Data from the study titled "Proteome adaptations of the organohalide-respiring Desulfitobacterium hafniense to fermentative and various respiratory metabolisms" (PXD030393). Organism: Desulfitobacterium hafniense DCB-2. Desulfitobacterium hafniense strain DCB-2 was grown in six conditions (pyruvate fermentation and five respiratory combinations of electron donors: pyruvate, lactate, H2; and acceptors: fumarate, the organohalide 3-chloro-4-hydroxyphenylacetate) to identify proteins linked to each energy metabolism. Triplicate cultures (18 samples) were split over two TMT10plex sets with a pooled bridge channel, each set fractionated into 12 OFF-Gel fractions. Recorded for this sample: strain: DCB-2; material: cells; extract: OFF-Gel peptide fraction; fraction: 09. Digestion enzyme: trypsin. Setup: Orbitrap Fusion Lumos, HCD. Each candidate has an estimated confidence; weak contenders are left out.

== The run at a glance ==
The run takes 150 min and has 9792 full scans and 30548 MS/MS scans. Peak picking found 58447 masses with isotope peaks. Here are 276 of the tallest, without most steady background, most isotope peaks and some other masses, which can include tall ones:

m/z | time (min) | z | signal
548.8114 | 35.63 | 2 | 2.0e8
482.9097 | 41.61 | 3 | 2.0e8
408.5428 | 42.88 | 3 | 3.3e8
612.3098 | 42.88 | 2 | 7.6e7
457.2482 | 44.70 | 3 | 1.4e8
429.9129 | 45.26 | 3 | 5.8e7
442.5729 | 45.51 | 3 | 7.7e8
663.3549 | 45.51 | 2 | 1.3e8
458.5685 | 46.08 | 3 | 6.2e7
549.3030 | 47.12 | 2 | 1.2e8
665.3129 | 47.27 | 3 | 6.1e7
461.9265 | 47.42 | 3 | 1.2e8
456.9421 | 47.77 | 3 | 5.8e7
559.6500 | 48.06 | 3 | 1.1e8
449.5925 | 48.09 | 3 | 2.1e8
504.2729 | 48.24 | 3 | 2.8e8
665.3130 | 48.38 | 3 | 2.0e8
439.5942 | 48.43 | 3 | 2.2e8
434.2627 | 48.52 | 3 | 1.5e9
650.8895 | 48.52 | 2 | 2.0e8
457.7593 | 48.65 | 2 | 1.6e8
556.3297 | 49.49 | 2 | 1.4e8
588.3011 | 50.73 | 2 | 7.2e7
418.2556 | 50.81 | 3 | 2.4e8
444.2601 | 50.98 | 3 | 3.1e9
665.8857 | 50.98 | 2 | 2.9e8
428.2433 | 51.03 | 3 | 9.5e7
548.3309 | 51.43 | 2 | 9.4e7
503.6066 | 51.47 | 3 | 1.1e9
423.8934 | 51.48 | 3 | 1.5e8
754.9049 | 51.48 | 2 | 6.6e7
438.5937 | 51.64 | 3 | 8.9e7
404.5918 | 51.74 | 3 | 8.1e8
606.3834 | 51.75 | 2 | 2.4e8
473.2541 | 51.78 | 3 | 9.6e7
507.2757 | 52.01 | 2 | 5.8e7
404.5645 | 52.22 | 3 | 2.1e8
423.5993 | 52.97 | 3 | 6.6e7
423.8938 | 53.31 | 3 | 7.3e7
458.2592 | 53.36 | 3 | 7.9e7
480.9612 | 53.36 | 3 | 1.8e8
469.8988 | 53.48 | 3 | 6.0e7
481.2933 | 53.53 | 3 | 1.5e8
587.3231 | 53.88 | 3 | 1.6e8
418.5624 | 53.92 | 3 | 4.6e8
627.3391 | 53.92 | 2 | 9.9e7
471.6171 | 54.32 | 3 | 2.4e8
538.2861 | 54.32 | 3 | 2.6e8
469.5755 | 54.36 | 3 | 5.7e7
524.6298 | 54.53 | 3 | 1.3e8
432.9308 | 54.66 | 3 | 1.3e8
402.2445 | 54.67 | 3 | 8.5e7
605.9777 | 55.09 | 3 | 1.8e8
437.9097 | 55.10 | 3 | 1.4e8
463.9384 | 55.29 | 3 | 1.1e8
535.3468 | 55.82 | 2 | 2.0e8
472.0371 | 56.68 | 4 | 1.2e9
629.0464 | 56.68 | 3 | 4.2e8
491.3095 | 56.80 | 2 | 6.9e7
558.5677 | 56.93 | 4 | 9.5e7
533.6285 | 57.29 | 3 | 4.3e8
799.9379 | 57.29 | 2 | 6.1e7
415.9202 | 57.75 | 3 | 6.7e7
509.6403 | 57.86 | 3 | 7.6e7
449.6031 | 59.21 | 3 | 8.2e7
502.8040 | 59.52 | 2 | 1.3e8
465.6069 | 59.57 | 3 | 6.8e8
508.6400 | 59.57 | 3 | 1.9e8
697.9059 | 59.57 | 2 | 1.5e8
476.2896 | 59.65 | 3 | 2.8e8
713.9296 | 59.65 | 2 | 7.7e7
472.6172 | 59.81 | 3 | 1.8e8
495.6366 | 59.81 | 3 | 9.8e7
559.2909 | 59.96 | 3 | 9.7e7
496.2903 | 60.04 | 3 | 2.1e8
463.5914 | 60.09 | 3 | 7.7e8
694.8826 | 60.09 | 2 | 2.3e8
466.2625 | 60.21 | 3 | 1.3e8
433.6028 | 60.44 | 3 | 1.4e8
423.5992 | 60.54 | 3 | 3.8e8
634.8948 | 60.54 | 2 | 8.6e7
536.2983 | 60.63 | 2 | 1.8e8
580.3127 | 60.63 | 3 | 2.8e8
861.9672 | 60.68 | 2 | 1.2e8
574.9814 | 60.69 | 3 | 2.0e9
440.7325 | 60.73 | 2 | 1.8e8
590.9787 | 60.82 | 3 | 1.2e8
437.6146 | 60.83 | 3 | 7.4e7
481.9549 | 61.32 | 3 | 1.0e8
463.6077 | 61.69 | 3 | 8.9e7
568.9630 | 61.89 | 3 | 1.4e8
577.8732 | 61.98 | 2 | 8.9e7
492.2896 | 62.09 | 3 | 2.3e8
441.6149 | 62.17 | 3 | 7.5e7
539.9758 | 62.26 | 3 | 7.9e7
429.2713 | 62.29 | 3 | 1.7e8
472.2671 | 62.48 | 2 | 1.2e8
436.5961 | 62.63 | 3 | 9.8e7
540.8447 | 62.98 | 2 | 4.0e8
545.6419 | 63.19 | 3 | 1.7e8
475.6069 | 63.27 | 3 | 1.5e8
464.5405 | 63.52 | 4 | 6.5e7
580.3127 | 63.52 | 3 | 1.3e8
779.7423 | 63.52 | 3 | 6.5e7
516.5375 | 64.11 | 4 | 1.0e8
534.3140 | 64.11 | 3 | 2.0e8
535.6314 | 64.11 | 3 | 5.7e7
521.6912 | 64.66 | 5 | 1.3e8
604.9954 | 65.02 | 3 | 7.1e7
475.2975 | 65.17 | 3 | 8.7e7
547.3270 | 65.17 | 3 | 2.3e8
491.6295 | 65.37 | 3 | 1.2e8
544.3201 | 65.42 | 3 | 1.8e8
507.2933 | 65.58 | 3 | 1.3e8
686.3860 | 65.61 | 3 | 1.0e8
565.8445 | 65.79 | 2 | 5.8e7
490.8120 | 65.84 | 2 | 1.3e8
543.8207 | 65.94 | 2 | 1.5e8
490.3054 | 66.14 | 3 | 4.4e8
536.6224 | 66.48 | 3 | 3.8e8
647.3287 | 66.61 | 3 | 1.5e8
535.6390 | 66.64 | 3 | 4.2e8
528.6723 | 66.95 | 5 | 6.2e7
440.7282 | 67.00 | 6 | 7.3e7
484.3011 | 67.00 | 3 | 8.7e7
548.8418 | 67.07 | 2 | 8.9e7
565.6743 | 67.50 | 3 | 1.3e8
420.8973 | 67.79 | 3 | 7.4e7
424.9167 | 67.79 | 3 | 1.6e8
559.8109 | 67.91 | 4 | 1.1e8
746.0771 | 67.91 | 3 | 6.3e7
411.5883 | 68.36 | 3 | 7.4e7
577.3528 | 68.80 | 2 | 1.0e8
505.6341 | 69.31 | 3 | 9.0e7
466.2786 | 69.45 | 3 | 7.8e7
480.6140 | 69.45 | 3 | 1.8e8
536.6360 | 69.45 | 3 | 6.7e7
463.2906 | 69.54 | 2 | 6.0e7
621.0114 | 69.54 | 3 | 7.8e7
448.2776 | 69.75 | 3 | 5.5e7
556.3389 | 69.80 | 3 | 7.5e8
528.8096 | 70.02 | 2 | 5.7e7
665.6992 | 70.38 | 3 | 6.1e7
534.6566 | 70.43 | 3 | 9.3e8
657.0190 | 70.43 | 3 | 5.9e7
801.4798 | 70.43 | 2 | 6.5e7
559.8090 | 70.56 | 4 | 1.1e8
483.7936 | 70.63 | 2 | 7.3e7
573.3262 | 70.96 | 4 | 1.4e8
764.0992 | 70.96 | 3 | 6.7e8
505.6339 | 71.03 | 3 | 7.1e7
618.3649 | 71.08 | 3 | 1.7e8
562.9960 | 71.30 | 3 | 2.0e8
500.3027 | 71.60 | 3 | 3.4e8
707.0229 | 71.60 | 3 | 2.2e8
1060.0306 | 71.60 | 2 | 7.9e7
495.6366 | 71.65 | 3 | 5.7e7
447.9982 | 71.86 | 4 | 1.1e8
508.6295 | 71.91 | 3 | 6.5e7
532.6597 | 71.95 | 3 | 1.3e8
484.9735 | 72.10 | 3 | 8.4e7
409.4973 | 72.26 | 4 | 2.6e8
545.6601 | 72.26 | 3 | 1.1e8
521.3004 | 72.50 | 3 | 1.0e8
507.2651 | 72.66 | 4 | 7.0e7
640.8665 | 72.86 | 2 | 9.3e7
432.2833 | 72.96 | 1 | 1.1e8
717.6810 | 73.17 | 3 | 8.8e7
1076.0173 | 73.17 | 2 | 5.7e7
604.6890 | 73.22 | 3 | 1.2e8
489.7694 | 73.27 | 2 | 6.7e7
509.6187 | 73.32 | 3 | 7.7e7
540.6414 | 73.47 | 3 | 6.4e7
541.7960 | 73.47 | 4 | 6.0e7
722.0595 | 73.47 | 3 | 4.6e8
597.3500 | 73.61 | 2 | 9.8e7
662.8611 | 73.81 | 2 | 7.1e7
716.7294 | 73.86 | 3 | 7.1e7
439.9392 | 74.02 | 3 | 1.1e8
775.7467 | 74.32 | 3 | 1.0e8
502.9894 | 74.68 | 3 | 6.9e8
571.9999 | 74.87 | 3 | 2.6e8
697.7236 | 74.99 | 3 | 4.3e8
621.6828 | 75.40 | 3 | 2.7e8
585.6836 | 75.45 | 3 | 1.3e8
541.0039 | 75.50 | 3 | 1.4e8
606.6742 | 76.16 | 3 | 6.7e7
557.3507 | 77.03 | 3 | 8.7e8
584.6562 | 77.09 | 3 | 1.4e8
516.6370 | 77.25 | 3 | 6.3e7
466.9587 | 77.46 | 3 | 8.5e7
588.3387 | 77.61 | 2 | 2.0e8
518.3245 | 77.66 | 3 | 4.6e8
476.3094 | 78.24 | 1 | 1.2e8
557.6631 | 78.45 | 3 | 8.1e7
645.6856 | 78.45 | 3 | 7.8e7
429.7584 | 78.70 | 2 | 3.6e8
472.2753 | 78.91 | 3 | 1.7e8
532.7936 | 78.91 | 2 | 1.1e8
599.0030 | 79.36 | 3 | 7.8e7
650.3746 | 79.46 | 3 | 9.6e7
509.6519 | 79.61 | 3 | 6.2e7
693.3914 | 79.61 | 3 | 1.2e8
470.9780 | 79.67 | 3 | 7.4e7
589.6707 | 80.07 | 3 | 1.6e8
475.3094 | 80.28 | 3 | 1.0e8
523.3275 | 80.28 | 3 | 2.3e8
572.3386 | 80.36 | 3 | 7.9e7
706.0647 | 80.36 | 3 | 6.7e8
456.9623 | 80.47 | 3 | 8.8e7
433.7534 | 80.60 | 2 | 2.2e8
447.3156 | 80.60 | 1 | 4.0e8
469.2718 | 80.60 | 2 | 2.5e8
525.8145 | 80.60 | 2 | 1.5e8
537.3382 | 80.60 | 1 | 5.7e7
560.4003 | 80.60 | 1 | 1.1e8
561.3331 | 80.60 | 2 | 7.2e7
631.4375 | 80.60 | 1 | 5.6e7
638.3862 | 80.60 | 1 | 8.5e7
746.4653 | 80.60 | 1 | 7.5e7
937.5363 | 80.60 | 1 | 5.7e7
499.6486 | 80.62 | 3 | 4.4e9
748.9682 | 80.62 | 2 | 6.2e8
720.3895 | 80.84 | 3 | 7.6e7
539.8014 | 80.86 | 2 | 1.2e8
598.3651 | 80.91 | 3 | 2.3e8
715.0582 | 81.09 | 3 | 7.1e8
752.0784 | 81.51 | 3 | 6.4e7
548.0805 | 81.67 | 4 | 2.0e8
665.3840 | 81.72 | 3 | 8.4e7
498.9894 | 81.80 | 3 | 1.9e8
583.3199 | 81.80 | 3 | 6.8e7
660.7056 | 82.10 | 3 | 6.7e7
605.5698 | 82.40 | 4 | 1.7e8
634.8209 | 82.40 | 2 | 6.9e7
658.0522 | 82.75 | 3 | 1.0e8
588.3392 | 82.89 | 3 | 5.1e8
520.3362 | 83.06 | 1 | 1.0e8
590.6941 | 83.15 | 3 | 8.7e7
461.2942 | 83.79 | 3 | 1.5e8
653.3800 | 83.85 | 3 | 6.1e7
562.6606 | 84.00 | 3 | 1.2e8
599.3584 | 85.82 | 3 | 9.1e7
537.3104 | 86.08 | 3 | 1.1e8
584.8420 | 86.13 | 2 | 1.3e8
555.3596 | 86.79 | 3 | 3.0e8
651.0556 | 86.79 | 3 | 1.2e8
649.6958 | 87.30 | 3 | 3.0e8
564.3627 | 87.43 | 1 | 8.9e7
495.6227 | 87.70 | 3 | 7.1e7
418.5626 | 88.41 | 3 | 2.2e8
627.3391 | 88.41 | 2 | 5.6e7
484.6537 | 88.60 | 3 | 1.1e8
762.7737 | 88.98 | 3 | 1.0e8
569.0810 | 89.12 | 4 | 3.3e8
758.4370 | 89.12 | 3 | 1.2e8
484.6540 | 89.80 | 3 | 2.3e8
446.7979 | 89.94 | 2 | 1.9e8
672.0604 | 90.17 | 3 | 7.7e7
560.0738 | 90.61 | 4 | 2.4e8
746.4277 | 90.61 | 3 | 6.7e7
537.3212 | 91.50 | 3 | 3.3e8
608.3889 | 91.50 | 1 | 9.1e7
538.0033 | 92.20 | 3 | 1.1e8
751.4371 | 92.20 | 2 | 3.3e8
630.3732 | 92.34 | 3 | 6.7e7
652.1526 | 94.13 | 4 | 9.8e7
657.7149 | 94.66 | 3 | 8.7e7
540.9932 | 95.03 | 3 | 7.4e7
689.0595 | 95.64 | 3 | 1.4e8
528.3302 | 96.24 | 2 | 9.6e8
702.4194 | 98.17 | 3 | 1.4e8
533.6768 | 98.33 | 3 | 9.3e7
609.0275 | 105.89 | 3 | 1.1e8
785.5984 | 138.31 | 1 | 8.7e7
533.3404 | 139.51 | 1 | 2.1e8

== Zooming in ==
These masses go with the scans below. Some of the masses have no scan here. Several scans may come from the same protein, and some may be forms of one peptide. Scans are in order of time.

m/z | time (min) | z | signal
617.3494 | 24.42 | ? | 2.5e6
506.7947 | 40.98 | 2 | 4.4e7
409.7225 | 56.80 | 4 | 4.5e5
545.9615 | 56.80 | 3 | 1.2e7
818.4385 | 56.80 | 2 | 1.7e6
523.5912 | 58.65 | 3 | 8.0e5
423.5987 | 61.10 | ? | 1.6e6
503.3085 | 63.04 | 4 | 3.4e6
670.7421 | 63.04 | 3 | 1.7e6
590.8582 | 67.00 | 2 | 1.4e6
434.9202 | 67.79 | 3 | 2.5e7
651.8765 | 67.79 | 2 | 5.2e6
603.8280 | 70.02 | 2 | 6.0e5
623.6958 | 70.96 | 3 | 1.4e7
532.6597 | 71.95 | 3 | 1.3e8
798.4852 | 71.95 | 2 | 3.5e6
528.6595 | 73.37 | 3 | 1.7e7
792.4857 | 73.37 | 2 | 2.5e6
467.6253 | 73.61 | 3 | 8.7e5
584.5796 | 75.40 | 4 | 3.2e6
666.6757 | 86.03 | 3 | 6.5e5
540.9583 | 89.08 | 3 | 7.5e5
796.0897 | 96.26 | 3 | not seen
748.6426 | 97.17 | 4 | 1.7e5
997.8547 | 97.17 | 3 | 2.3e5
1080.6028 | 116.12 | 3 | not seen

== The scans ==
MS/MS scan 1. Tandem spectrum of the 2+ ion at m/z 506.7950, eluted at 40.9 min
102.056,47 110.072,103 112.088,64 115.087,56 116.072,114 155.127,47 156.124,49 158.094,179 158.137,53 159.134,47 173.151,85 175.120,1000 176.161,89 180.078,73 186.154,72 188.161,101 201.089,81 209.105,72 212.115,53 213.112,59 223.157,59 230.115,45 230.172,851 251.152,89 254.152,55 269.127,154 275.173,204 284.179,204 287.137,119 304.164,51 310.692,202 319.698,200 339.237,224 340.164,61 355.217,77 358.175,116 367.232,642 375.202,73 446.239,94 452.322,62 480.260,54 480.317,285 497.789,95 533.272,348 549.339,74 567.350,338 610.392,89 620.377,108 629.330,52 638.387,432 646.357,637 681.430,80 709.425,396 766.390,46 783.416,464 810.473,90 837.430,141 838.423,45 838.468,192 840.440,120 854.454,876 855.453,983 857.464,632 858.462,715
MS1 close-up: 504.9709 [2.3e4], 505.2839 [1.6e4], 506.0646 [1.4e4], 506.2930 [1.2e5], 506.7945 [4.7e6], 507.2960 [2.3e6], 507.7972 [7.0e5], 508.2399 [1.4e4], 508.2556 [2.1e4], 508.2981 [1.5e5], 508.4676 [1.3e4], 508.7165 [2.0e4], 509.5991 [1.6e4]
Proposed sequence: (+229.16)-HLSAAER
How sure: very strong
Peak annotations:
102.056  immonium E
110.072  immonium H
112.088  immonium R-NH3
158.094  y1-NH3+
175.120  y1+
201.089  AE internal
230.115  SAA internal
230.172  tag ion
287.137  y2-NH3+
304.164  y2+
310.692  b4-H2O++
319.698  b4++
339.237  a1+
355.217  b5++
358.175  y3-NH3+
367.232  b1+
375.202  y3+
446.239  y4+
452.322  a2+
480.317  b2+
497.789  precursor-H2O++
533.272  y5+
549.339  b3-H2O+
567.350  b3+
610.392  a4+
620.377  b4-H2O+
629.330  y6-NH3+
638.387  b4+
646.357  y6+
681.430  a5+
709.425  b5+
810.473  a6+
838.468  b6+

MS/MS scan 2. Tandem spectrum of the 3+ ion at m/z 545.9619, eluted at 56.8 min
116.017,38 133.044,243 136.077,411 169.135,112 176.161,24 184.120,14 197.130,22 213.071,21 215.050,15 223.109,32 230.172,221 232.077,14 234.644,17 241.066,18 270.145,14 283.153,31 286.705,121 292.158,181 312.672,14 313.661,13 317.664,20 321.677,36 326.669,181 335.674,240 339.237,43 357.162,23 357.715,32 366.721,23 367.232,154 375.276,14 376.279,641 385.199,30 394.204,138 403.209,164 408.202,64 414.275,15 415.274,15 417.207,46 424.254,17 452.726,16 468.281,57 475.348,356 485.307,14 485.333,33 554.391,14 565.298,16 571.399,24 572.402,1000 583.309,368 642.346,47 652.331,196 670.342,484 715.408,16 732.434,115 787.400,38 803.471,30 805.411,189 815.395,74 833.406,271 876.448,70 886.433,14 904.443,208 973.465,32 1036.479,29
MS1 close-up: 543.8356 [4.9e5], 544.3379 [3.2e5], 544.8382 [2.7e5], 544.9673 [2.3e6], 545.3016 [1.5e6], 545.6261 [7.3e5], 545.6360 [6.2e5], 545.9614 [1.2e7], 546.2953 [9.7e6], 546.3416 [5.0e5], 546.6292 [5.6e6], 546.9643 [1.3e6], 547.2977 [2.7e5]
Proposed sequence: (+229.16)-HTDSYAC(+57.02)PVK(+229.16)
How sure: very strong
Peak annotations:
133.044  immonium C(cam)
136.077  immonium Y
169.135  PV-CO internal
184.120  b1++
197.130  PV internal
230.172  tag ion
232.077  AC(+57.02) internal
234.644  b2++
283.153  b3-H2O++
286.705  y3++
292.158  b3++
326.669  b4-H2O++
335.674  b4++
339.237  a1+
357.162  C(+57.02)PV internal
366.721  y4++
367.232  b1+
376.279  y1+
408.202  b5-H2O++
417.207  b5++
452.726  b6++
468.281  b2+
475.348  y2+
554.391  y3-H2O+
565.298  b3-H2O+
572.402  y3+
583.309  b3+
642.346  a4+
652.331  b4-H2O+
670.342  b4+
715.408  y4-NH3+
732.434  y4+
803.471  y5+
805.411  a5+
815.395  b5-H2O+
833.406  b5+
876.448  a6+
886.433  b6-H2O+
904.443  b6+

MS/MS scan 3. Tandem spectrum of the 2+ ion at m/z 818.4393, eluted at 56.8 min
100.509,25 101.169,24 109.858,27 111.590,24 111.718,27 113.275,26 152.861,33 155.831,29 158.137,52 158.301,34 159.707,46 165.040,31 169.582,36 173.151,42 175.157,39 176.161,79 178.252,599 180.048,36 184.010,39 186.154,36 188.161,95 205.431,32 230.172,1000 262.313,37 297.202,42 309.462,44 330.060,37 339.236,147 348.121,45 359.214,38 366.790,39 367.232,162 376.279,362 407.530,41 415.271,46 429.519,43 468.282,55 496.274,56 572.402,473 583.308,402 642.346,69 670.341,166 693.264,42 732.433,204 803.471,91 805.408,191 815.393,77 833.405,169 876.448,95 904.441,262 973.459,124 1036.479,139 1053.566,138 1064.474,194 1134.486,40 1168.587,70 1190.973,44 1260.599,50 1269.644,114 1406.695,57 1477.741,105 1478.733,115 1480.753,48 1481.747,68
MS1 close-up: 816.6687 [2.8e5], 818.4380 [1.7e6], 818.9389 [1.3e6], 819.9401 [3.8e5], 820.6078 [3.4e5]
The same neutral mass as scan 2, in a different charge state and at about the same time. Recurring here: scan 2's b3+, b4+, b5+, b6+, y1+, y3+, y4+ and y5+.
Proposed sequence: (+229.16)-HTDSYAC(+57.02)PVK(+229.16)
How sure: very strong
Peak annotations:
230.172  tag ion
339.236  a1+
367.232  b1+
376.279  y1+
468.282  b2+
572.402  y3+
583.308  b3+
642.346  a4+
670.341  b4+
732.433  y4+
803.471  y5+
805.408  a5+
815.393  b5-H2O+
833.405  b5+
876.448  a6+
904.441  b6+
1036.479  a7+
1053.566  y7+
1064.474  b7+
1168.587  y8+
1260.599  b9+
1269.644  y9+

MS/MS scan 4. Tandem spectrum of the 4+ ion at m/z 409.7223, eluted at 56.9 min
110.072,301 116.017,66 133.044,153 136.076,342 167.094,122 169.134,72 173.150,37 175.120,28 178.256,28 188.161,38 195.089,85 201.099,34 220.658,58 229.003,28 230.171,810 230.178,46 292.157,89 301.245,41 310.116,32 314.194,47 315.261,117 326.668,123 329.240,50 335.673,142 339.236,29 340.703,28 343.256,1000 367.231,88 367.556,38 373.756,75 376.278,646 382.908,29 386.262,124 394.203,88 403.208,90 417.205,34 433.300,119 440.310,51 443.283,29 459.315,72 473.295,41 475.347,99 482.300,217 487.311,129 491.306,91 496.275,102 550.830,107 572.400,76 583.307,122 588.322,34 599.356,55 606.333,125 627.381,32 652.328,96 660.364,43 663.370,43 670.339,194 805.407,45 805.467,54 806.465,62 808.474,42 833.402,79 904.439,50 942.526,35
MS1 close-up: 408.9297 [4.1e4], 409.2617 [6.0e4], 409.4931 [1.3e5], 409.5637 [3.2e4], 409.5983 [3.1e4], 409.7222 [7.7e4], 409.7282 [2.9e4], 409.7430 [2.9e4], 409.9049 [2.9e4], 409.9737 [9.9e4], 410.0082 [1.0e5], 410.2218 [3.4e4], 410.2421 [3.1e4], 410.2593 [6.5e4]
The same neutral mass as scan 2, at another charge and at about the same time. Recurring here: scan 2's b4+, b4++, b5+, b5++, b6+, y1+, y2+ and y3+.
Proposed sequence: (+229.16)-HTDSYAC(+57.02)PVK(+229.16)
How sure: very strong
Peak annotations:
110.072  immonium H
133.044  immonium C(cam)
136.076  immonium Y
230.171  tag ion
292.157  b3++
326.668  b4-H2O++
335.673  b4++
339.236  a1+
367.231  b1+
376.278  y1+
417.205  b5++
475.347  y2+
572.400  y3+
583.307  b3+
652.328  b4-H2O+
670.339  b4+
805.407  a5+
833.402  b5+
904.439  b6+

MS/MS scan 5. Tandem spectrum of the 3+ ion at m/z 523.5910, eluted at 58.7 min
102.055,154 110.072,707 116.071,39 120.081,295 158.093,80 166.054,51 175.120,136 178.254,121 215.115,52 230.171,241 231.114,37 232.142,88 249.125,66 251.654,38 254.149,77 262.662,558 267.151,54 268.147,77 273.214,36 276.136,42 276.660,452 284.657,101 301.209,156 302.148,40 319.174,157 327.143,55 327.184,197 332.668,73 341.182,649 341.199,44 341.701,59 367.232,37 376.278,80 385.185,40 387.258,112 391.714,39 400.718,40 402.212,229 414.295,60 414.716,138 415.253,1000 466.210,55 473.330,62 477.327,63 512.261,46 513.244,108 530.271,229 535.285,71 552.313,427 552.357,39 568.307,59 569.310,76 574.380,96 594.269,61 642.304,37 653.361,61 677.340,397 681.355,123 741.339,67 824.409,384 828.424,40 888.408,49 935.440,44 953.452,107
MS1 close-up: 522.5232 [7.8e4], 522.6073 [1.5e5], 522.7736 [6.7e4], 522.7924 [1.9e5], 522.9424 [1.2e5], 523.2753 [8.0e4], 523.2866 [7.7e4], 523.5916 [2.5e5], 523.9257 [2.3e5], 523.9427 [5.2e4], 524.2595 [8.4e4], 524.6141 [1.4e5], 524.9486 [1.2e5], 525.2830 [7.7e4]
Proposed sequence: (+229.16)-ANHEFFQM(+15.99)SGR
How sure: very strong
Peak annotations:
102.055  immonium E
110.072  immonium H
120.081  immonium F
158.093  y1-NH3+
175.120  y1+
215.115  y2-NH3+
230.171  tag ion
232.142  y2+
268.147  b3-NH3++
273.214  a1+
276.136  FQ internal
276.660  b3++
301.209  b1+
302.148  y3-NH3+
319.174  y3+
332.668  b4-NH3++
341.182  b4++
387.258  a2+
402.212  y4-CH4SO+
414.716  b5++
415.253  b2+
466.210  y4+
530.271  y5-CH4SO+
535.285  b3-NH3+
552.313  b3+
594.269  y5+
653.361  a4+
677.340  y6-CH4SO+
681.355  b4+
741.339  y6+
824.409  y7-CH4SO+
828.424  b5+
888.408  y7+
953.452  y8-CH4SO+

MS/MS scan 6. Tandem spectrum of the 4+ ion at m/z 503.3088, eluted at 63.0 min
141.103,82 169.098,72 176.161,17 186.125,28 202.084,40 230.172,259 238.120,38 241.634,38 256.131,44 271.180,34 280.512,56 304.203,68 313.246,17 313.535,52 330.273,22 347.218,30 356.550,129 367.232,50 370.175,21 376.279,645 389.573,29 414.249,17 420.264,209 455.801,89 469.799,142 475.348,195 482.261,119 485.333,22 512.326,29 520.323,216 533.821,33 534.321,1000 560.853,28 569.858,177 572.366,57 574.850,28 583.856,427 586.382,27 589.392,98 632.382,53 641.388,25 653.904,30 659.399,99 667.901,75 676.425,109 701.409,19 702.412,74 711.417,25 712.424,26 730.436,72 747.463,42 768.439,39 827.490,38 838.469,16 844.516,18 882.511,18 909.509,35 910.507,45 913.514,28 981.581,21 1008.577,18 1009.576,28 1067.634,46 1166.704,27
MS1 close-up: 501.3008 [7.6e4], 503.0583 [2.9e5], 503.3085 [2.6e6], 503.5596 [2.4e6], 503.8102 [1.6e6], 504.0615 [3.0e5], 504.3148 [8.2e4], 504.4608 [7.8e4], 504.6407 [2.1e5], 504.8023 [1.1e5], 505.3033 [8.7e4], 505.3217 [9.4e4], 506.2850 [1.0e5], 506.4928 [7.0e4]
Proposed sequence: (+229.16)-HDK(+229.16)VEVPASNVK(+229.16)
How sure: very strong
Peak annotations:
141.103  PA-CO internal
169.098  PA internal
202.084  SN internal
230.172  tag ion
238.120  PAS-H2O internal
241.634  b2++
256.131  PAS internal
280.512  b3+++
313.535  b4+++
356.550  b5+++
367.232  b1+
370.175  PASN internal
376.279  y1+
389.573  b6+++
414.249  y6-NH3++
420.264  b3++
469.799  b4++
475.348  y2+
482.261  b2+
534.321  b5++
572.366  y3-NH3+
574.850  b6-H2O++
583.856  b6++
586.382  K(+229.16)VE internal
589.392  y3+
632.382  b7++
659.399  y4-NH3+
667.901  b8++
676.425  y4+
701.409  DK(+229.16)VE internal
702.412  b9-H2O++
711.417  b9++
730.436  y5-NH3+
747.463  y5+
768.439  b10++
827.490  y6-NH3+
844.516  y6+
1067.634  b5+
1166.704  b6+

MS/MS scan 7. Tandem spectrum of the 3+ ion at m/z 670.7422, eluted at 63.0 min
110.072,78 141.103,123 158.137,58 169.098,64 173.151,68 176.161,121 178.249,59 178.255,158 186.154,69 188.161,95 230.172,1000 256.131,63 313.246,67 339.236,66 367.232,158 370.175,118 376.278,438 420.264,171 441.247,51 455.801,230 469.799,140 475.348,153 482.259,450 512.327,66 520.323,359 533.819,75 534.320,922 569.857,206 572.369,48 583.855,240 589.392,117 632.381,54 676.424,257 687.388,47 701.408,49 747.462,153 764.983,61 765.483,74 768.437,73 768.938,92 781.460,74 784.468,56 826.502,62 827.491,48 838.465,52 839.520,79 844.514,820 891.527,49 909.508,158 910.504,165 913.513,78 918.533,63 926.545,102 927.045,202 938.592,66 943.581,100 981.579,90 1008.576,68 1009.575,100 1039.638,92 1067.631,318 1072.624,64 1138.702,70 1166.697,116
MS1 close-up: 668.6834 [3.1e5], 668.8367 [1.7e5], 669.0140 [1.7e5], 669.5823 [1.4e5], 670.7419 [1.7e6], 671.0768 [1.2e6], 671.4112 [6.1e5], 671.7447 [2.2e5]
The same neutral mass as scan 6, in a different charge state and at about the same time. Shared peaks include scan 6's b7++, b10++, y1+, y2+, y3+, y4+, y5+ and y6+.
Proposed sequence: (+229.16)-HDK(+229.16)VEVPASNVK(+229.16)
How sure: very strong
Peak annotations:
110.072  immonium H
141.103  PA-CO internal
169.098  PA internal
230.172  tag ion
256.131  PAS internal
339.236  a1+
367.232  b1+
370.175  PASN internal
376.278  y1+
420.264  b3++
469.799  b4++
475.348  y2+
482.259  b2+
534.320  b5++
572.369  y3-NH3+
583.855  b6++
589.392  y3+
632.381  b7++
676.424  y4+
701.408  DK(+229.16)VE internal
747.462  y5+
764.983  y10++
765.483  y10++ iso1
768.437  b10++
768.938  b10++ iso1
826.502  y6-H2O+
827.491  y6-NH3+
839.520  b3+
844.514  y6+
938.592  b4+
943.581  y7+
1039.638  a5+
1067.631  b5+
1072.624  y8+
1138.702  a6+
1166.697  b6+

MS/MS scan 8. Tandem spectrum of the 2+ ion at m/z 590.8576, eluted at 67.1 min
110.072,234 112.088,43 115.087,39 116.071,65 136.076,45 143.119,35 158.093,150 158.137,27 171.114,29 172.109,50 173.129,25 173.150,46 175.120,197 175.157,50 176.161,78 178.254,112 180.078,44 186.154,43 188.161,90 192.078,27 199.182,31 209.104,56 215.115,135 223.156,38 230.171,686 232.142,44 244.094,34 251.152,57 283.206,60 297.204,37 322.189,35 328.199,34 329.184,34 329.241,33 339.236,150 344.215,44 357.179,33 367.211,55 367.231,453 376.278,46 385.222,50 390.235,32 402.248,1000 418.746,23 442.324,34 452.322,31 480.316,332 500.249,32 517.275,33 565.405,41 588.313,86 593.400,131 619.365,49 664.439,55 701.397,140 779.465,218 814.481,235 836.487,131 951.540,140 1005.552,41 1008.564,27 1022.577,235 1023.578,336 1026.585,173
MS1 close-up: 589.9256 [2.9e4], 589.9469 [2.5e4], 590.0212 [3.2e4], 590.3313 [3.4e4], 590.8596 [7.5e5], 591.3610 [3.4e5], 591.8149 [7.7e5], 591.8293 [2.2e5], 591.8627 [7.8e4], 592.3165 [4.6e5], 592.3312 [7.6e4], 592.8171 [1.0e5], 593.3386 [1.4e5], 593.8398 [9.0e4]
Proposed sequence: (+229.16)-HLIADGLGR
How sure: very strong
Peak annotations:
110.072  immonium H
112.088  immonium R-NH3
143.119  GL-CO internal
158.093  y1-NH3+
171.114  GL internal
175.120  y1+
215.115  y2-NH3+
230.171  tag ion
232.142  y2+
244.094  ADG internal
328.199  y3-NH3+
339.236  a1+
357.179  IADG internal
367.231  b1+
385.222  y4-NH3+
390.235  b5++
402.248  y4+
418.746  b6++
452.322  a2+
480.316  b2+
500.249  y5-NH3+
517.275  y5+
565.405  a3+
588.313  y6+
593.400  b3+
664.439  b4+
701.397  y7+
779.465  b5+
814.481  y8+
836.487  b6+

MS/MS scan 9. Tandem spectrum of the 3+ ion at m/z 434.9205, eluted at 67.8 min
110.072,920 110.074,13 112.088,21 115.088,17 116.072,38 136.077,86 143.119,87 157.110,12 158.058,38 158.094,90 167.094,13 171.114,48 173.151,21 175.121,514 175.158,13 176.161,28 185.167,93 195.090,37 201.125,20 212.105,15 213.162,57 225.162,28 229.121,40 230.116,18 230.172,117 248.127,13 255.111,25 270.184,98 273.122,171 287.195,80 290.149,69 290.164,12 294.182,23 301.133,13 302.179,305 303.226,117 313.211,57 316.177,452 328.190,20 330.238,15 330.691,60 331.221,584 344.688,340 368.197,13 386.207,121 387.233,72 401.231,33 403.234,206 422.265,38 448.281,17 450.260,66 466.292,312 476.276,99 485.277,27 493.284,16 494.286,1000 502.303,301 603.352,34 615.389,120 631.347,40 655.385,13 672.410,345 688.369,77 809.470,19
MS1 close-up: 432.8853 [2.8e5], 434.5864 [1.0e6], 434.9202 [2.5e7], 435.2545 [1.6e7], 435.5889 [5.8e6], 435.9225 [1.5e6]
Proposed sequence: (+229.16)-TYHGLVLDR
How sure: very strong
Peak annotations:
110.072  immonium H
112.088  immonium R-NH3
136.077  immonium Y
143.119  GL-CO internal
157.110  y1-H2O+
158.094  y1-NH3+
167.094  HG-CO internal
171.114  GL internal
175.121  y1+
185.167  LV-CO internal
195.090  HG internal
201.125  LD-CO internal
213.162  LV internal
229.121  LD internal
230.172  tag ion
270.184  GLV internal
273.122  y2-NH3+
290.149  y2+
301.133  YH internal
303.226  a1+
316.177  b3++
328.190  VLD internal
331.221  b1+
344.688  b4++
386.207  y3-NH3+
401.231  b5++
403.234  y3+
466.292  a2+
476.276  b2-H2O+
485.277  y4-NH3+
494.286  b2+
502.303  y4+
603.352  a3+
615.389  y5+
631.347  b3+
655.385  y6-NH3+
672.410  y6+
688.369  b4+
809.470  y7+

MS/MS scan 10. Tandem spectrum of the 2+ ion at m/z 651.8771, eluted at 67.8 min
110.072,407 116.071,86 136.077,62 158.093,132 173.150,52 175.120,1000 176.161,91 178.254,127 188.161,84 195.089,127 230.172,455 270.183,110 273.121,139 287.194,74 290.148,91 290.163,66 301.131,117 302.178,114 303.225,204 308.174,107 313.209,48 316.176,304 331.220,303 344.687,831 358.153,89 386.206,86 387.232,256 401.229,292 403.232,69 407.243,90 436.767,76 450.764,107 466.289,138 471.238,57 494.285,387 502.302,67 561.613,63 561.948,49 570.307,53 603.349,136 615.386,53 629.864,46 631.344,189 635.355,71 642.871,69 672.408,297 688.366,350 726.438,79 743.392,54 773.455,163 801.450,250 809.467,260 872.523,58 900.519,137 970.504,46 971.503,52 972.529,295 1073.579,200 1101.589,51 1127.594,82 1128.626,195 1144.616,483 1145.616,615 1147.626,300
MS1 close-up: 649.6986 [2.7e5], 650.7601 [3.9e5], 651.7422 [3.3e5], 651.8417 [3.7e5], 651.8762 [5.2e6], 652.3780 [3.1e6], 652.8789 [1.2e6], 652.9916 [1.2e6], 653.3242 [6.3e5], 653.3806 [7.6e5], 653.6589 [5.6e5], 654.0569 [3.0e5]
The same neutral mass as scan 9, at another charge and at about the same time. The peaks in common include scan 9's b5++, y1+, y2+, y3+, y4+, y5+, y6+ and y7+.
Proposed sequence: (+229.16)-TYHGLVLDR
How sure: very strong
Peak annotations:
110.072  immonium H
136.077  immonium Y
158.093  y1-NH3+
175.120  y1+
195.089  HG internal
230.172  tag ion
270.183  GLV internal
273.121  y2-NH3+
290.148  y2+
301.131  YH internal
303.225  a1+
308.174  HGL internal
331.220  b1+
344.687  b4++
358.153  YHG internal
386.206  y3-NH3+
401.229  b5++
403.232  y3+
407.243  HGLV internal
450.764  b6++
466.289  a2+
471.238  YHGL internal
494.285  b2+
502.302  y4+
603.349  a3+
615.386  y5+
631.344  b3+
642.871  precursor-H2O++
672.408  y6+
688.366  b4+
773.455  a5+
801.450  b5+
809.467  y7+
872.523  a6+
900.519  b6+
972.529  y8+
1128.626  b8+

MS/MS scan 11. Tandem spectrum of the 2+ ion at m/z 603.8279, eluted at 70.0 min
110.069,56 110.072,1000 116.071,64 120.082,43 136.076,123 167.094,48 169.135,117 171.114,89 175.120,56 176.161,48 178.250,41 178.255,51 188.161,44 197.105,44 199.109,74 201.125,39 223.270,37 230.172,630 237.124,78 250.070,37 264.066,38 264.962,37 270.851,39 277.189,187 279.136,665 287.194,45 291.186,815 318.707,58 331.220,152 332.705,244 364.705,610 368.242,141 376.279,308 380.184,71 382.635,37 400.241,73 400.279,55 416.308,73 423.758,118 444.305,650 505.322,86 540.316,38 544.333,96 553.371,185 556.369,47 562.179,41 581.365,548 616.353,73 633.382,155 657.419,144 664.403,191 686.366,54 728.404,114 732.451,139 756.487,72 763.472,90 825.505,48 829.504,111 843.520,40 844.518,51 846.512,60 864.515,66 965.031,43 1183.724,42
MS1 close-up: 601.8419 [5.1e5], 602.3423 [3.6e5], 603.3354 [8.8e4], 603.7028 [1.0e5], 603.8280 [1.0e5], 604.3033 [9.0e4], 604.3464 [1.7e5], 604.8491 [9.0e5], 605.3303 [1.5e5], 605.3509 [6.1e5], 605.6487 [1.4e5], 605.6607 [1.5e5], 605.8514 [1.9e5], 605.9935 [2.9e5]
Proposed sequence: (+229.16)-TLHM(+15.99)VTPY
How sure: very strong
Peak annotations:
110.072  immonium H
136.076  immonium Y
171.114  TP-CO internal
199.109  TP internal
201.125  VT internal
230.172  tag ion
279.136  y2+
331.220  b1+
364.705  b4++
380.184  y3+
416.308  a2+
444.305  b2+
553.371  a3+
581.365  b3+
664.403  b4-CH4SO+
728.404  b4+
763.472  b5-CH4SO+
864.515  b6-CH4SO+

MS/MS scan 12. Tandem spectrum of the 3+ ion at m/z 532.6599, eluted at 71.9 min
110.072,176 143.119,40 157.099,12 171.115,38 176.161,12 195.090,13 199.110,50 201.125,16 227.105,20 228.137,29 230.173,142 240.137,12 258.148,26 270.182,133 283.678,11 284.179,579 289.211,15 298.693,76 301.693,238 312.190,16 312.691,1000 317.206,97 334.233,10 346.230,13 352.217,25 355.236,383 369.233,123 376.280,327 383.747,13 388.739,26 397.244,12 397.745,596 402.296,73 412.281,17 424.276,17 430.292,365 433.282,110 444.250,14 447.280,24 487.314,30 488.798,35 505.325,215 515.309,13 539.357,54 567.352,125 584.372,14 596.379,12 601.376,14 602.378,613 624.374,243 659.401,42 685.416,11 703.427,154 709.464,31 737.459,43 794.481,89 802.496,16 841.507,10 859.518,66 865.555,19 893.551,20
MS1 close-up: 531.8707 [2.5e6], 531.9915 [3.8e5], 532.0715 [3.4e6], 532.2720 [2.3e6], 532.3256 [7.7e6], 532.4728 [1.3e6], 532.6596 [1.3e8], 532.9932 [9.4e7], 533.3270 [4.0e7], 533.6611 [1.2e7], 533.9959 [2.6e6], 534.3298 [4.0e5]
Proposed sequence: (+229.16)-SLHGIGVTPEK(+229.16)
How sure: very strong
Peak annotations:
110.072  immonium H
143.119  GI-CO internal
157.099  GV internal
171.115  GI internal
195.090  HG internal
199.110  TP internal
201.125  VT internal
227.105  PE internal
228.137  GIG internal
230.173  tag ion
240.137  GVT-H2O internal
258.148  GVT internal
270.182  IGV internal
284.179  b3++
289.211  a1+
301.693  y3++
312.691  b4++
317.206  b1+
352.217  y4++
369.233  b5++
376.280  y1+
388.739  b6-H2O++
397.745  b6++
402.296  a2+
412.281  b2-H2O+
430.292  b2+
447.280  b7++
487.314  y2-H2O+
488.798  b8-H2O++
505.325  y2+
539.357  a3+
567.352  b3+
584.372  y3-H2O+
596.379  a4+
602.378  y3+
624.374  b4+
685.416  y4-H2O+
703.427  y4+
709.464  a5+
737.459  b5+
794.481  b6+
802.496  y5+
841.507  y6-H2O+
859.518  y6+
865.555  a7+
893.551  b7+

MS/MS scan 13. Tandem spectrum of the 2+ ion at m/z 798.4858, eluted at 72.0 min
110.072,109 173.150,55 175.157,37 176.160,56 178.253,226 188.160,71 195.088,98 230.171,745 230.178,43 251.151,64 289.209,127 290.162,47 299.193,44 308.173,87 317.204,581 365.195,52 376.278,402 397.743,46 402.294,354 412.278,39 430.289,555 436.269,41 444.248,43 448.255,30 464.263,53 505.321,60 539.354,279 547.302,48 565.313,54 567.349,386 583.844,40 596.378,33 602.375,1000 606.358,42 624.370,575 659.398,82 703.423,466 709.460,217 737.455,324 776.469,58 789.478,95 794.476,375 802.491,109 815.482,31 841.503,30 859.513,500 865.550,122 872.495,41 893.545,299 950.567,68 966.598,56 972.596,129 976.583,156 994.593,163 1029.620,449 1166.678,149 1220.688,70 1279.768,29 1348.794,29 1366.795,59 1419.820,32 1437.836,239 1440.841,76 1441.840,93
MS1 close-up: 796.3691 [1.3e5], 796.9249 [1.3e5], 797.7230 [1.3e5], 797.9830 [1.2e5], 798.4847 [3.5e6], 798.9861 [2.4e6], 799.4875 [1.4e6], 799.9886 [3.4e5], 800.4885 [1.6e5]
Same neutral mass as scan 12, in a different charge state and at about the same time. Recurring here: scan 12's b6++, b7+, y1+, y2+, y3+, y4+, y5+ and y6+.
Proposed sequence: (+229.16)-SLHGIGVTPEK(+229.16)
How sure: very strong
Peak annotations:
110.072  immonium H
195.088  HG internal
230.171  tag ion
251.151  LH internal
289.209  a1+
308.173  LHG internal
317.204  b1+
365.195  HGIG internal
376.278  y1+
397.743  b6++
402.294  a2+
412.278  b2-H2O+
430.289  b2+
505.321  y2+
539.354  a3+
567.349  b3+
583.844  y9++
596.378  a4+
602.375  y3+
606.358  b4-H2O+
624.370  b4+
703.423  y4+
709.460  a5+
737.455  b5+
776.469  b6-H2O+
789.478  precursor-H2O++
794.476  b6+
802.491  y5+
841.503  y6-H2O+
859.513  y6+
865.550  a7+
893.545  b7+
966.598  a8+
972.596  y7+
976.583  b8-H2O+
994.593  b8+
1029.620  y8+
1166.678  y9+
1220.688  b10+
1279.768  y10+

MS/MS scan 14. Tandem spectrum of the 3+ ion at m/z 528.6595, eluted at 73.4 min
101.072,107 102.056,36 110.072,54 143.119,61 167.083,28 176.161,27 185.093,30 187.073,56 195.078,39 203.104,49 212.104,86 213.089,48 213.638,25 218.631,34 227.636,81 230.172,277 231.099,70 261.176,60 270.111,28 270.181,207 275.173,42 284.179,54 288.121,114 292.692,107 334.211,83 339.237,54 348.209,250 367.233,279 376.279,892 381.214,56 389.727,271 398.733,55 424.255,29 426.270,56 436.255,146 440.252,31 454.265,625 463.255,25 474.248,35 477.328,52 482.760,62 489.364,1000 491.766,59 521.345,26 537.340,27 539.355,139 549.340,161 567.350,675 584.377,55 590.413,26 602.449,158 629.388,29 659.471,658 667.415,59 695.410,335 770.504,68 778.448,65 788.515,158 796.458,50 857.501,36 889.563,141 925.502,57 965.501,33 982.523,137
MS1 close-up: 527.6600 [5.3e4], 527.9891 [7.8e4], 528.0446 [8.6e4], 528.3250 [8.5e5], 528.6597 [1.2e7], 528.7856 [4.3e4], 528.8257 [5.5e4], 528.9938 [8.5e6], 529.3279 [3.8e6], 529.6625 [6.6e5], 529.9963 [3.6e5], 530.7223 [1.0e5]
Proposed sequence: (+229.16)-HSLQTEGLLK(+229.16)
How sure: very strong
Peak annotations:
101.072  immonium Q
102.056  immonium E
110.072  immonium H
187.073  EG internal
203.104  TE-CO internal
213.089  TE-H2O internal
218.631  b2-H2O++
227.636  b2++
230.172  tag ion
231.099  TE internal
270.111  TEG-H2O internal
275.173  b3-H2O++
284.179  b3++
288.121  TEG internal
339.237  a1+
348.209  b4++
367.233  b1+
376.279  y1+
389.727  b5-H2O++
398.733  b5++
426.270  a2+
436.255  b2-H2O+
454.265  b2+
463.255  b6++
482.760  b7-H2O++
489.364  y2+
491.766  b7++
539.355  a3+
549.340  b3-H2O+
567.350  b3+
602.449  y3+
659.471  y4+
667.415  a4+
695.410  b4+
770.504  y5-H2O+
778.448  b5-H2O+
788.515  y5+
796.458  b5+
889.563  y6+
925.502  b6+
965.501  b7-NH3+
982.523  b7+

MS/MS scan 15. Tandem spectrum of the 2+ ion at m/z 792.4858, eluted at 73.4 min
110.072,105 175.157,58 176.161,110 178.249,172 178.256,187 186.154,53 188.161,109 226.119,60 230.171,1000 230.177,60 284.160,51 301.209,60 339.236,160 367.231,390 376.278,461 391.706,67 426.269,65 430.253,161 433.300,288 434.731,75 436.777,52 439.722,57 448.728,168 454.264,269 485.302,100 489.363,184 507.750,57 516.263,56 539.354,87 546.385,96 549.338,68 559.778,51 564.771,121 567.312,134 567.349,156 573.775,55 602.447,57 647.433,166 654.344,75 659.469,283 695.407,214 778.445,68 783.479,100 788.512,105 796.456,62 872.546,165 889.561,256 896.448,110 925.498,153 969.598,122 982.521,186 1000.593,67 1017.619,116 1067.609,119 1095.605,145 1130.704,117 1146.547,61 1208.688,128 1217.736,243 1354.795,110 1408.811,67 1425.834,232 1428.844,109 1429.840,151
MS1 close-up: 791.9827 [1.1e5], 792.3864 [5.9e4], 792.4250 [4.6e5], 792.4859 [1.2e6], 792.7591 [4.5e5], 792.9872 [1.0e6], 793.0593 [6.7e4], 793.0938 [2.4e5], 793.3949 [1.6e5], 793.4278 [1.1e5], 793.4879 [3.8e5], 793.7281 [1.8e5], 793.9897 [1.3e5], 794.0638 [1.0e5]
The same neutral mass as scan 14, at another charge and at about the same time. The peaks in common include that scan's b6+, b7+, y1+, y2+, y3+, y4+, y5+ and y6+.
Proposed sequence: (+229.16)-HSLQTEGLLK(+229.16)
How sure: very strong
Peak annotations:
110.072  immonium H
230.171  tag ion
339.236  a1+
367.231  b1+
376.278  y1+
426.269  a2+
454.264  b2+
489.363  y2+
539.354  a3+
549.338  b3-H2O+
567.349  b3+
602.447  y3+
659.469  y4+
695.407  b4+
778.445  b5-H2O+
783.479  precursor-H2O++
788.512  y5+
796.456  b5+
889.561  y6+
925.498  b6+
982.521  b7+
1000.593  y7-NH3+
1017.619  y7+
1067.609  a8+
1095.605  b8+
1130.704  y8+
1208.688  b9+
1217.736  y9+

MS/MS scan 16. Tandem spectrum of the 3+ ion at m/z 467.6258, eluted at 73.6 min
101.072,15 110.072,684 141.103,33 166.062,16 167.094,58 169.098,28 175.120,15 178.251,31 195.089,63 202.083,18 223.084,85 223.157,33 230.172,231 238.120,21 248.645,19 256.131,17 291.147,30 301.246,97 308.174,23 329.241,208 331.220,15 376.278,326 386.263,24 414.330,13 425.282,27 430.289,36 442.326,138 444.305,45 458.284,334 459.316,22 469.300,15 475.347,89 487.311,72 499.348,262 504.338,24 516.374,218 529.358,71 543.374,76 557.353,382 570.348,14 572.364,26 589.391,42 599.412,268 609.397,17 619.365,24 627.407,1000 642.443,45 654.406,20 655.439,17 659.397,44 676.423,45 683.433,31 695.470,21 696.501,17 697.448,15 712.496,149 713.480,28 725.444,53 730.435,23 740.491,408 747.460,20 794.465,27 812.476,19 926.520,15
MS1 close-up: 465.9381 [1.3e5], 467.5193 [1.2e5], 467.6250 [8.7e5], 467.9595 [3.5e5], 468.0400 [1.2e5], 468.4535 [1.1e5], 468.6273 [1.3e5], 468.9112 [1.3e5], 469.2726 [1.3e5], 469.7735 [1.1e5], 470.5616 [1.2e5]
Relative to scan 7, this peptide measures about 609.35 Da lighter. Shared peaks include scan 7's y1+, y2+, y3+, y4+ and y5+. Moved by the same mass: that scan's b4+ to 329.241 (b1+ here), b5+ to 458.284 (b2+ here), b6+ to 557.353 (b3+ here).
Proposed sequence: (+229.16)-VEVPASNVK(+229.16)
How sure: very strong
Peak annotations:
230.172  tag ion
238.120  PAS-H2O internal
256.131  PAS internal
301.246  a1+
329.241  b1+
376.278  y1+
430.289  a2+
458.284  b2+
475.347  y2+
529.358  a3+
557.353  b3+
572.364  y3-NH3+
589.391  y3+
654.406  b4+
659.397  y4-NH3+
676.423  y4+
697.448  a5+
725.444  b5+
730.435  y5-NH3+
747.460  y5+
794.465  b6-H2O+
812.476  b6+
926.520  b7+

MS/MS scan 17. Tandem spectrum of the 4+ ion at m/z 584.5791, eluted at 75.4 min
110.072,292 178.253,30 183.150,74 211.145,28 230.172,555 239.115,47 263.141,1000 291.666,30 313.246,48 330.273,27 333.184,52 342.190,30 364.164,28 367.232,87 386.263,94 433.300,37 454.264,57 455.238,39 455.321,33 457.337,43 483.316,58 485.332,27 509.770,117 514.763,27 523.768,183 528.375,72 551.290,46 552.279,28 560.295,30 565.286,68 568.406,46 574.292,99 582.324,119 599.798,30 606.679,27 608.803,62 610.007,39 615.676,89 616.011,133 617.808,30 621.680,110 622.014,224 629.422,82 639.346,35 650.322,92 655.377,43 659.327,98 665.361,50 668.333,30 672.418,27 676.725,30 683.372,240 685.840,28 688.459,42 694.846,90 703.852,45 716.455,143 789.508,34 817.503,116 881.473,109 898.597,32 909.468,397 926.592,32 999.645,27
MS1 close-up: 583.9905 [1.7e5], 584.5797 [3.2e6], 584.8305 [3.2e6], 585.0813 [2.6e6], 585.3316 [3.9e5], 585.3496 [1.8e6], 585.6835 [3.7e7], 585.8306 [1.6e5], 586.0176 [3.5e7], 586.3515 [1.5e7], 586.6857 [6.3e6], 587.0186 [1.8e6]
Proposed sequence: (+229.16)-HSQTPEHTSTAVK(+229.16)PLPF
How sure: very strong
Peak annotations:
110.072  immonium H
183.150  PL-CO internal
211.145  PL internal
230.172  tag ion
239.115  HT internal
263.141  y2+
291.666  b3++
333.184  b4-H2O++
342.190  b4++
364.164  PEH internal
367.232  b1+
454.264  b2+
455.238  b6++
455.321  K(+229.16)P internal
457.337  VK(+229.16) internal
514.763  b7-H2O++
523.768  b7++
528.375  AVK(+229.16) internal
568.406  K(+229.16)PL internal
574.292  b8++
582.324  b3+
608.803  b9-H2O++
617.808  b9++
621.680  b13+++
622.014  b13+++ iso1
629.422  TAVK(+229.16) internal
655.377  a4+
659.327  b10-H2O++
665.361  b4-H2O+
668.333  b10++
683.372  b4+
694.846  b11-H2O++
703.852  b11++
881.473  a6+
909.468  b6+

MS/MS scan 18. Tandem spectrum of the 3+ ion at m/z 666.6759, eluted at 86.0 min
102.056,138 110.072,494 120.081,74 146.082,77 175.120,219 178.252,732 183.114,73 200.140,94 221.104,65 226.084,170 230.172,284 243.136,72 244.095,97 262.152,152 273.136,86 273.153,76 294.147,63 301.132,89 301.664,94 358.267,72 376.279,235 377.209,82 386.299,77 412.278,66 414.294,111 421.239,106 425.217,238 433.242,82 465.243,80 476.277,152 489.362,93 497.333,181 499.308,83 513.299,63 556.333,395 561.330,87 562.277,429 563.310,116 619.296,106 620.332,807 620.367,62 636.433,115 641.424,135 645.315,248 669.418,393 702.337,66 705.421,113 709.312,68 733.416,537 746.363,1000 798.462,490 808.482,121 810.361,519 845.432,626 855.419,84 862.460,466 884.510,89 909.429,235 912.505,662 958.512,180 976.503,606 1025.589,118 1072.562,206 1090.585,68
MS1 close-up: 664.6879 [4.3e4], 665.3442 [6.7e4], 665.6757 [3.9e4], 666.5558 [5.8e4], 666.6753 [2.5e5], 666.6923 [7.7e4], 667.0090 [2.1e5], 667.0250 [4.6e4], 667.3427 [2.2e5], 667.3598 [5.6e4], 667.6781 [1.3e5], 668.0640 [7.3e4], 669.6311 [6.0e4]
Proposed sequence: (+229.16)-M(+15.99)VSGLENLVTM(+15.99)HYSR
How sure: very strong
Peak annotations:
102.056  immonium E
110.072  immonium H
175.120  y1+
230.172  tag ion
262.152  y2+
377.209  b1+
412.278  b2-CH4SO+
425.217  y3+
476.277  b2+
499.308  b3-CH4SO+
556.333  b4-CH4SO+
562.277  y4+
563.310  b3+
620.332  b4+
645.315  y5-CH4SO+
669.418  b5-CH4SO+
705.421  a5+
709.312  y5+
733.416  b5+
746.363  y6-CH4SO+
798.462  b6-CH4SO+
810.361  y6+
845.432  y7-CH4SO+
862.460  b6+
909.429  y7+
912.505  b7-CH4SO+
958.512  y8-CH4SO+
976.503  b7+
1025.589  b8-CH4SO+
1072.562  b8-NH3+

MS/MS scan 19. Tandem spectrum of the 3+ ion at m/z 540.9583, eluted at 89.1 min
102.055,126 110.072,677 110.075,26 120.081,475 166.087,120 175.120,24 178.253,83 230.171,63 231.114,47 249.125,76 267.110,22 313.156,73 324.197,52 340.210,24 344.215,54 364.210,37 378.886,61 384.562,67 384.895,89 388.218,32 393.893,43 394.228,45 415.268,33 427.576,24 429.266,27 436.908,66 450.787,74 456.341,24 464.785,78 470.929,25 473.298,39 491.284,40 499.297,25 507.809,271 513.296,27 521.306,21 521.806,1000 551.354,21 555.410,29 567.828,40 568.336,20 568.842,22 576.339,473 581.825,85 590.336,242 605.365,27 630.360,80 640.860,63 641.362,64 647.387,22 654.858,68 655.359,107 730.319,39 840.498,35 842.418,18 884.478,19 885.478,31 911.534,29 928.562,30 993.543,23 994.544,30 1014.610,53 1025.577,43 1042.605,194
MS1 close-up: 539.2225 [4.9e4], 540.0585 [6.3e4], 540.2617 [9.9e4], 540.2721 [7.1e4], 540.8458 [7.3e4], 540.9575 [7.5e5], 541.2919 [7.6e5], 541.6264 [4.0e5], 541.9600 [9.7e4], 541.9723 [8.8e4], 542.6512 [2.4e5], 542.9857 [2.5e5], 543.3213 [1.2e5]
Proposed sequence: (+229.16)-NFRPLANHEFF
How sure: very strong
Peak annotations:
102.055  immonium E
110.072  immonium H
120.081  immonium F
166.087  y1+
230.171  tag ion
267.110  HE internal
313.156  y2+
324.197  b3++
344.215  b1+
364.210  b4-NH3++
429.266  b5++
464.785  b6++
491.284  b2+
513.296  b7-NH3++
521.806  b7++
581.825  b8-NH3++
590.336  b8++
630.360  b3-NH3+
647.387  b3+
654.858  b9++
655.359  b9++ iso1
840.498  b5-NH3+
911.534  b6-NH3+
928.562  b6+
1014.610  a7+
1025.577  b7-NH3+
1042.605  b7+

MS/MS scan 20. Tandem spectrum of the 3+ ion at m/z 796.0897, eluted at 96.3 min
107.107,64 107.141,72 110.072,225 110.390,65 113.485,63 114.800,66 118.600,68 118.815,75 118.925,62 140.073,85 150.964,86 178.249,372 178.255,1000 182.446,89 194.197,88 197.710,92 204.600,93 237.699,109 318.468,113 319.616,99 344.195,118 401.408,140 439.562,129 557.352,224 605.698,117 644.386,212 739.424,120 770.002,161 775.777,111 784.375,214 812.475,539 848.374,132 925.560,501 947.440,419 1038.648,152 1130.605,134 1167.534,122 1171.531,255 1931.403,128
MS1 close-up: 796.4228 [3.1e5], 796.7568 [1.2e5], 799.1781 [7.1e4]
Proposed sequence: unidentified

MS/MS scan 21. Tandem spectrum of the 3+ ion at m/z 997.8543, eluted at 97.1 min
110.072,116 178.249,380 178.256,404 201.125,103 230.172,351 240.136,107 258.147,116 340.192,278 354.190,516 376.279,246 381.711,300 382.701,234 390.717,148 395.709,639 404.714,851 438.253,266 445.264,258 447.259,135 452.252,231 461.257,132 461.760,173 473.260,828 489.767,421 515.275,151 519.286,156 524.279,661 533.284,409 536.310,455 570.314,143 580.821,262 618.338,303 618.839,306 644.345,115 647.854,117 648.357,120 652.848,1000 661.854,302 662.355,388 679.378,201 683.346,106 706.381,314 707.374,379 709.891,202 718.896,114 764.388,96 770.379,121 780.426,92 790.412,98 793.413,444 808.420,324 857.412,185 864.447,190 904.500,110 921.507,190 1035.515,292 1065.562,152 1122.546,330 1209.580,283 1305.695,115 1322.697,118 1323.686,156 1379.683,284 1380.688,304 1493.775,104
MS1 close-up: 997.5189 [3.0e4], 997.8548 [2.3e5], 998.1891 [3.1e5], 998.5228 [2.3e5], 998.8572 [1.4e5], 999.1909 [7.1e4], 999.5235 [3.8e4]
Proposed sequence: (+229.16)-DGAPHTIGSLGSIIGLSSGNASSM(+15.99)C(+57.02)K(+229.16)
How sure: very strong
Peak annotations:
110.072  immonium H
201.125  SL internal
230.172  tag ion
240.136  IGS-H2O internal
258.147  IGS internal
354.190  b5++
376.279  y1+
395.709  b6-H2O++
404.714  b6++
445.264  a3+
452.252  b7-H2O++
461.257  b7++
473.260  b3+
489.767  b8++
519.286  y2-NH3+
524.279  b9-H2O++
533.284  b9++
536.310  y2+
570.314  b4+
580.821  b10-H2O++
618.338  b11++
618.839  b11++ iso1
652.848  b12-H2O++
661.854  b12++
662.355  b12++ iso1
679.378  a5+
683.346  y3+
706.381  y4-CH4SO+
707.374  b5+
770.379  y4+
780.426  a6+
790.412  b6-H2O+
793.413  y5-CH4SO+
808.420  b6+
857.412  y5+
864.447  y6-CH4SO+
921.507  b7+
1035.515  y8-CH4SO+
1065.562  b9+
1122.546  y9-CH4SO+
1209.580  y10-CH4SO+
1322.697  b12+
1379.683  y12-CH4SO+
1380.688  y12-CH4SO+ iso1

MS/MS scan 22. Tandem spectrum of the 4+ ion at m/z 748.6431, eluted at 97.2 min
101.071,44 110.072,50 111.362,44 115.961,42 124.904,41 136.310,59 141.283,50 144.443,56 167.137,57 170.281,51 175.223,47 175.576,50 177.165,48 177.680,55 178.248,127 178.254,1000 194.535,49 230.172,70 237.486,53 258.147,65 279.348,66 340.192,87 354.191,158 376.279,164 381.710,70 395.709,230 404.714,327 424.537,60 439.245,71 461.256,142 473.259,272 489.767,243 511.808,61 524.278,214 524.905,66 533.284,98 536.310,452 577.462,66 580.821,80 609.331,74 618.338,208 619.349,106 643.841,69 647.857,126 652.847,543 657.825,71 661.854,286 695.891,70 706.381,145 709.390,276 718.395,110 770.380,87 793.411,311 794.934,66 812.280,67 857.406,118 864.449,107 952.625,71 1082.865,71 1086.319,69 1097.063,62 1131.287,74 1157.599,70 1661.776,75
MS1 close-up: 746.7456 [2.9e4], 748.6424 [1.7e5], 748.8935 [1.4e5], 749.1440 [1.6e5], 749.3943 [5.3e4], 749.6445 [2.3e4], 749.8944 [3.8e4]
The same neutral mass as scan 21, in a different charge state and at about the same time. Recurring here: that scan's b8++, b9++, b11++, b12++, y1+, y2+, y4+ and y5+.
Proposed sequence: (+229.16)-DGAPHTIGSLGSIIGLSSGNASSM(+15.99)C(+57.02)K(+229.16)
How sure: very strong
Peak annotations:
110.072  immonium H
230.172  tag ion
258.147  IGS internal
354.191  b5++
376.279  y1+
395.709  b6-H2O++
404.714  b6++
461.256  b7++
473.259  b3+
489.767  b8++
524.278  b9-H2O++
533.284  b9++
536.310  y2+
580.821  b10-H2O++
609.331  b11-H2O++
618.338  b11++
619.349  y3-CH4SO+
652.847  b12-H2O++
661.854  b12++
706.381  y4-CH4SO+
709.390  b13-H2O++
718.395  b13++
770.380  y4+
793.411  y5-CH4SO+
857.406  y5+
864.449  y6-CH4SO+

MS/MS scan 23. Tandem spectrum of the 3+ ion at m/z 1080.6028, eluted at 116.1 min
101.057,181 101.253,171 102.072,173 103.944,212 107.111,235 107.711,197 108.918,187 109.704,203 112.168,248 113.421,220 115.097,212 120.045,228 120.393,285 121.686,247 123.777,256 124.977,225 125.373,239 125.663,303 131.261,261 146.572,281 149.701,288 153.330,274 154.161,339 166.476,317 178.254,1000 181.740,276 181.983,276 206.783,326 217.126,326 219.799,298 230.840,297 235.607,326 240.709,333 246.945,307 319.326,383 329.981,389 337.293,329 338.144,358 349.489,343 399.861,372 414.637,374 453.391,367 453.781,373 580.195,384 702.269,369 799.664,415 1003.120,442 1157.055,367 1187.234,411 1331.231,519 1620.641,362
Proposed sequence: unassigned

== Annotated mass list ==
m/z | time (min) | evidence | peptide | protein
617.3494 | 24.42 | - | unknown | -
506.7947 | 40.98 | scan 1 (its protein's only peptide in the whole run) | (+229.16)-HLSAAER | gltX (rests on one peptide)
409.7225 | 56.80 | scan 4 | (+229.16)-HTDSYAC(+57.02)PVK(+229.16) | DEAD/DEAH box helicase domain protein (B8G035)
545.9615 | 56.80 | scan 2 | (+229.16)-HTDSYAC(+57.02)PVK(+229.16) | DEAD/DEAH box helicase domain protein (B8G035)
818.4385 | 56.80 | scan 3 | (+229.16)-HTDSYAC(+57.02)PVK(+229.16) | DEAD/DEAH box helicase domain protein (B8G035)
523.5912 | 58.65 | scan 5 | (+229.16)-ANHEFFQM(+15.99)SGR | DEAD/DEAH box helicase domain protein (B8G035)
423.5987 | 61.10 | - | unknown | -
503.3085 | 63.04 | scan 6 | (+229.16)-HDK(+229.16)VEVPASNVK(+229.16) | rpsH
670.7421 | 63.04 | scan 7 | (+229.16)-HDK(+229.16)VEVPASNVK(+229.16) | rpsH
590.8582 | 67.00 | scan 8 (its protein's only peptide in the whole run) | (+229.16)-HLIADGLGR | Transcriptional regulator, TetR family (B8FPS4) (rests on one peptide)
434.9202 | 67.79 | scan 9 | (+229.16)-TYHGLVLDR | DEAD/DEAH box helicase domain protein (B8G035)
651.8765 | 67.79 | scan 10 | (+229.16)-TYHGLVLDR | DEAD/DEAH box helicase domain protein (B8G035)
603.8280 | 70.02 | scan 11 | (+229.16)-TLHM(+15.99)VTPY | Asp/Glu/hydantoin racemase (B8G0V0)
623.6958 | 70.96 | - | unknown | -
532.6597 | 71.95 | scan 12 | (+229.16)-SLHGIGVTPEK(+229.16) | ATPase AAA-2 domain protein (B8G1T3)
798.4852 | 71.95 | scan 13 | (+229.16)-SLHGIGVTPEK(+229.16) | ATPase AAA-2 domain protein (B8G1T3)
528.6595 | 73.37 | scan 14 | (+229.16)-HSLQTEGLLK(+229.16) | ATPase AAA-2 domain protein (B8G1T3)
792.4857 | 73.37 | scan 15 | (+229.16)-HSLQTEGLLK(+229.16) | ATPase AAA-2 domain protein (B8G1T3)
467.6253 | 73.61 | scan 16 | (+229.16)-VEVPASNVK(+229.16) | rpsH
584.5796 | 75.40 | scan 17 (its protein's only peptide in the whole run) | (+229.16)-HSQTPEHTSTAVK(+229.16)PLPF | Major facilitator superfamily MFS_1 (B8G1S7) (rests on one peptide)
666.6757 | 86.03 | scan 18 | (+229.16)-M(+15.99)VSGLENLVTM(+15.99)HYSR | Asp/Glu/hydantoin racemase (B8G0V0)
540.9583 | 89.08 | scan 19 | (+229.16)-NFRPLANHEFF | DEAD/DEAH box helicase domain protein (B8G035)
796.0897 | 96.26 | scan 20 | unknown | -
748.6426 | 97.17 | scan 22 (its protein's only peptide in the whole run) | (+229.16)-DGAPHTIGSLGSIIGLSSGNASSM(+15.99)C(+57.02)K(+229.16) | Transcriptional regulator, MarR family (B8G230) (rests on one peptide)
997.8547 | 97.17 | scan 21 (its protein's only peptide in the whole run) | (+229.16)-DGAPHTIGSLGSIIGLSSGNASSM(+15.99)C(+57.02)K(+229.16) | Transcriptional regulator, MarR family (B8G230) (rests on one peptide)
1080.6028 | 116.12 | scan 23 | unknown | -

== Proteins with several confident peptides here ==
- Scans 2, 3, 4, 5, 9, 10 and 19: 4 peptides of DEAD/DEAH box helicase domain protein (Dhaf_3073, B8G035). These scans cover residues 17-25, 373-388 and 489-498 of its 762 residues.
- Scans 6, 7 and 16: 2 peptides of Small ribosomal subunit protein uS8 (rpsH, B8G1Y0). These scans cover residues 22-33 of its 132 residues.
- Scans 11 and 18: 2 peptides of Asp/Glu/hydantoin racemase (Dhaf_0302, B8G0V0). These scans cover residues 32-46 and 130-137 of its 250 residues.
- Scans 12, 13, 14 and 15: 2 peptides of ATPase AAA-2 domain protein (Dhaf_0389, B8G1T3). These scans cover residues 48-58 and 720-729 of its 826 residues.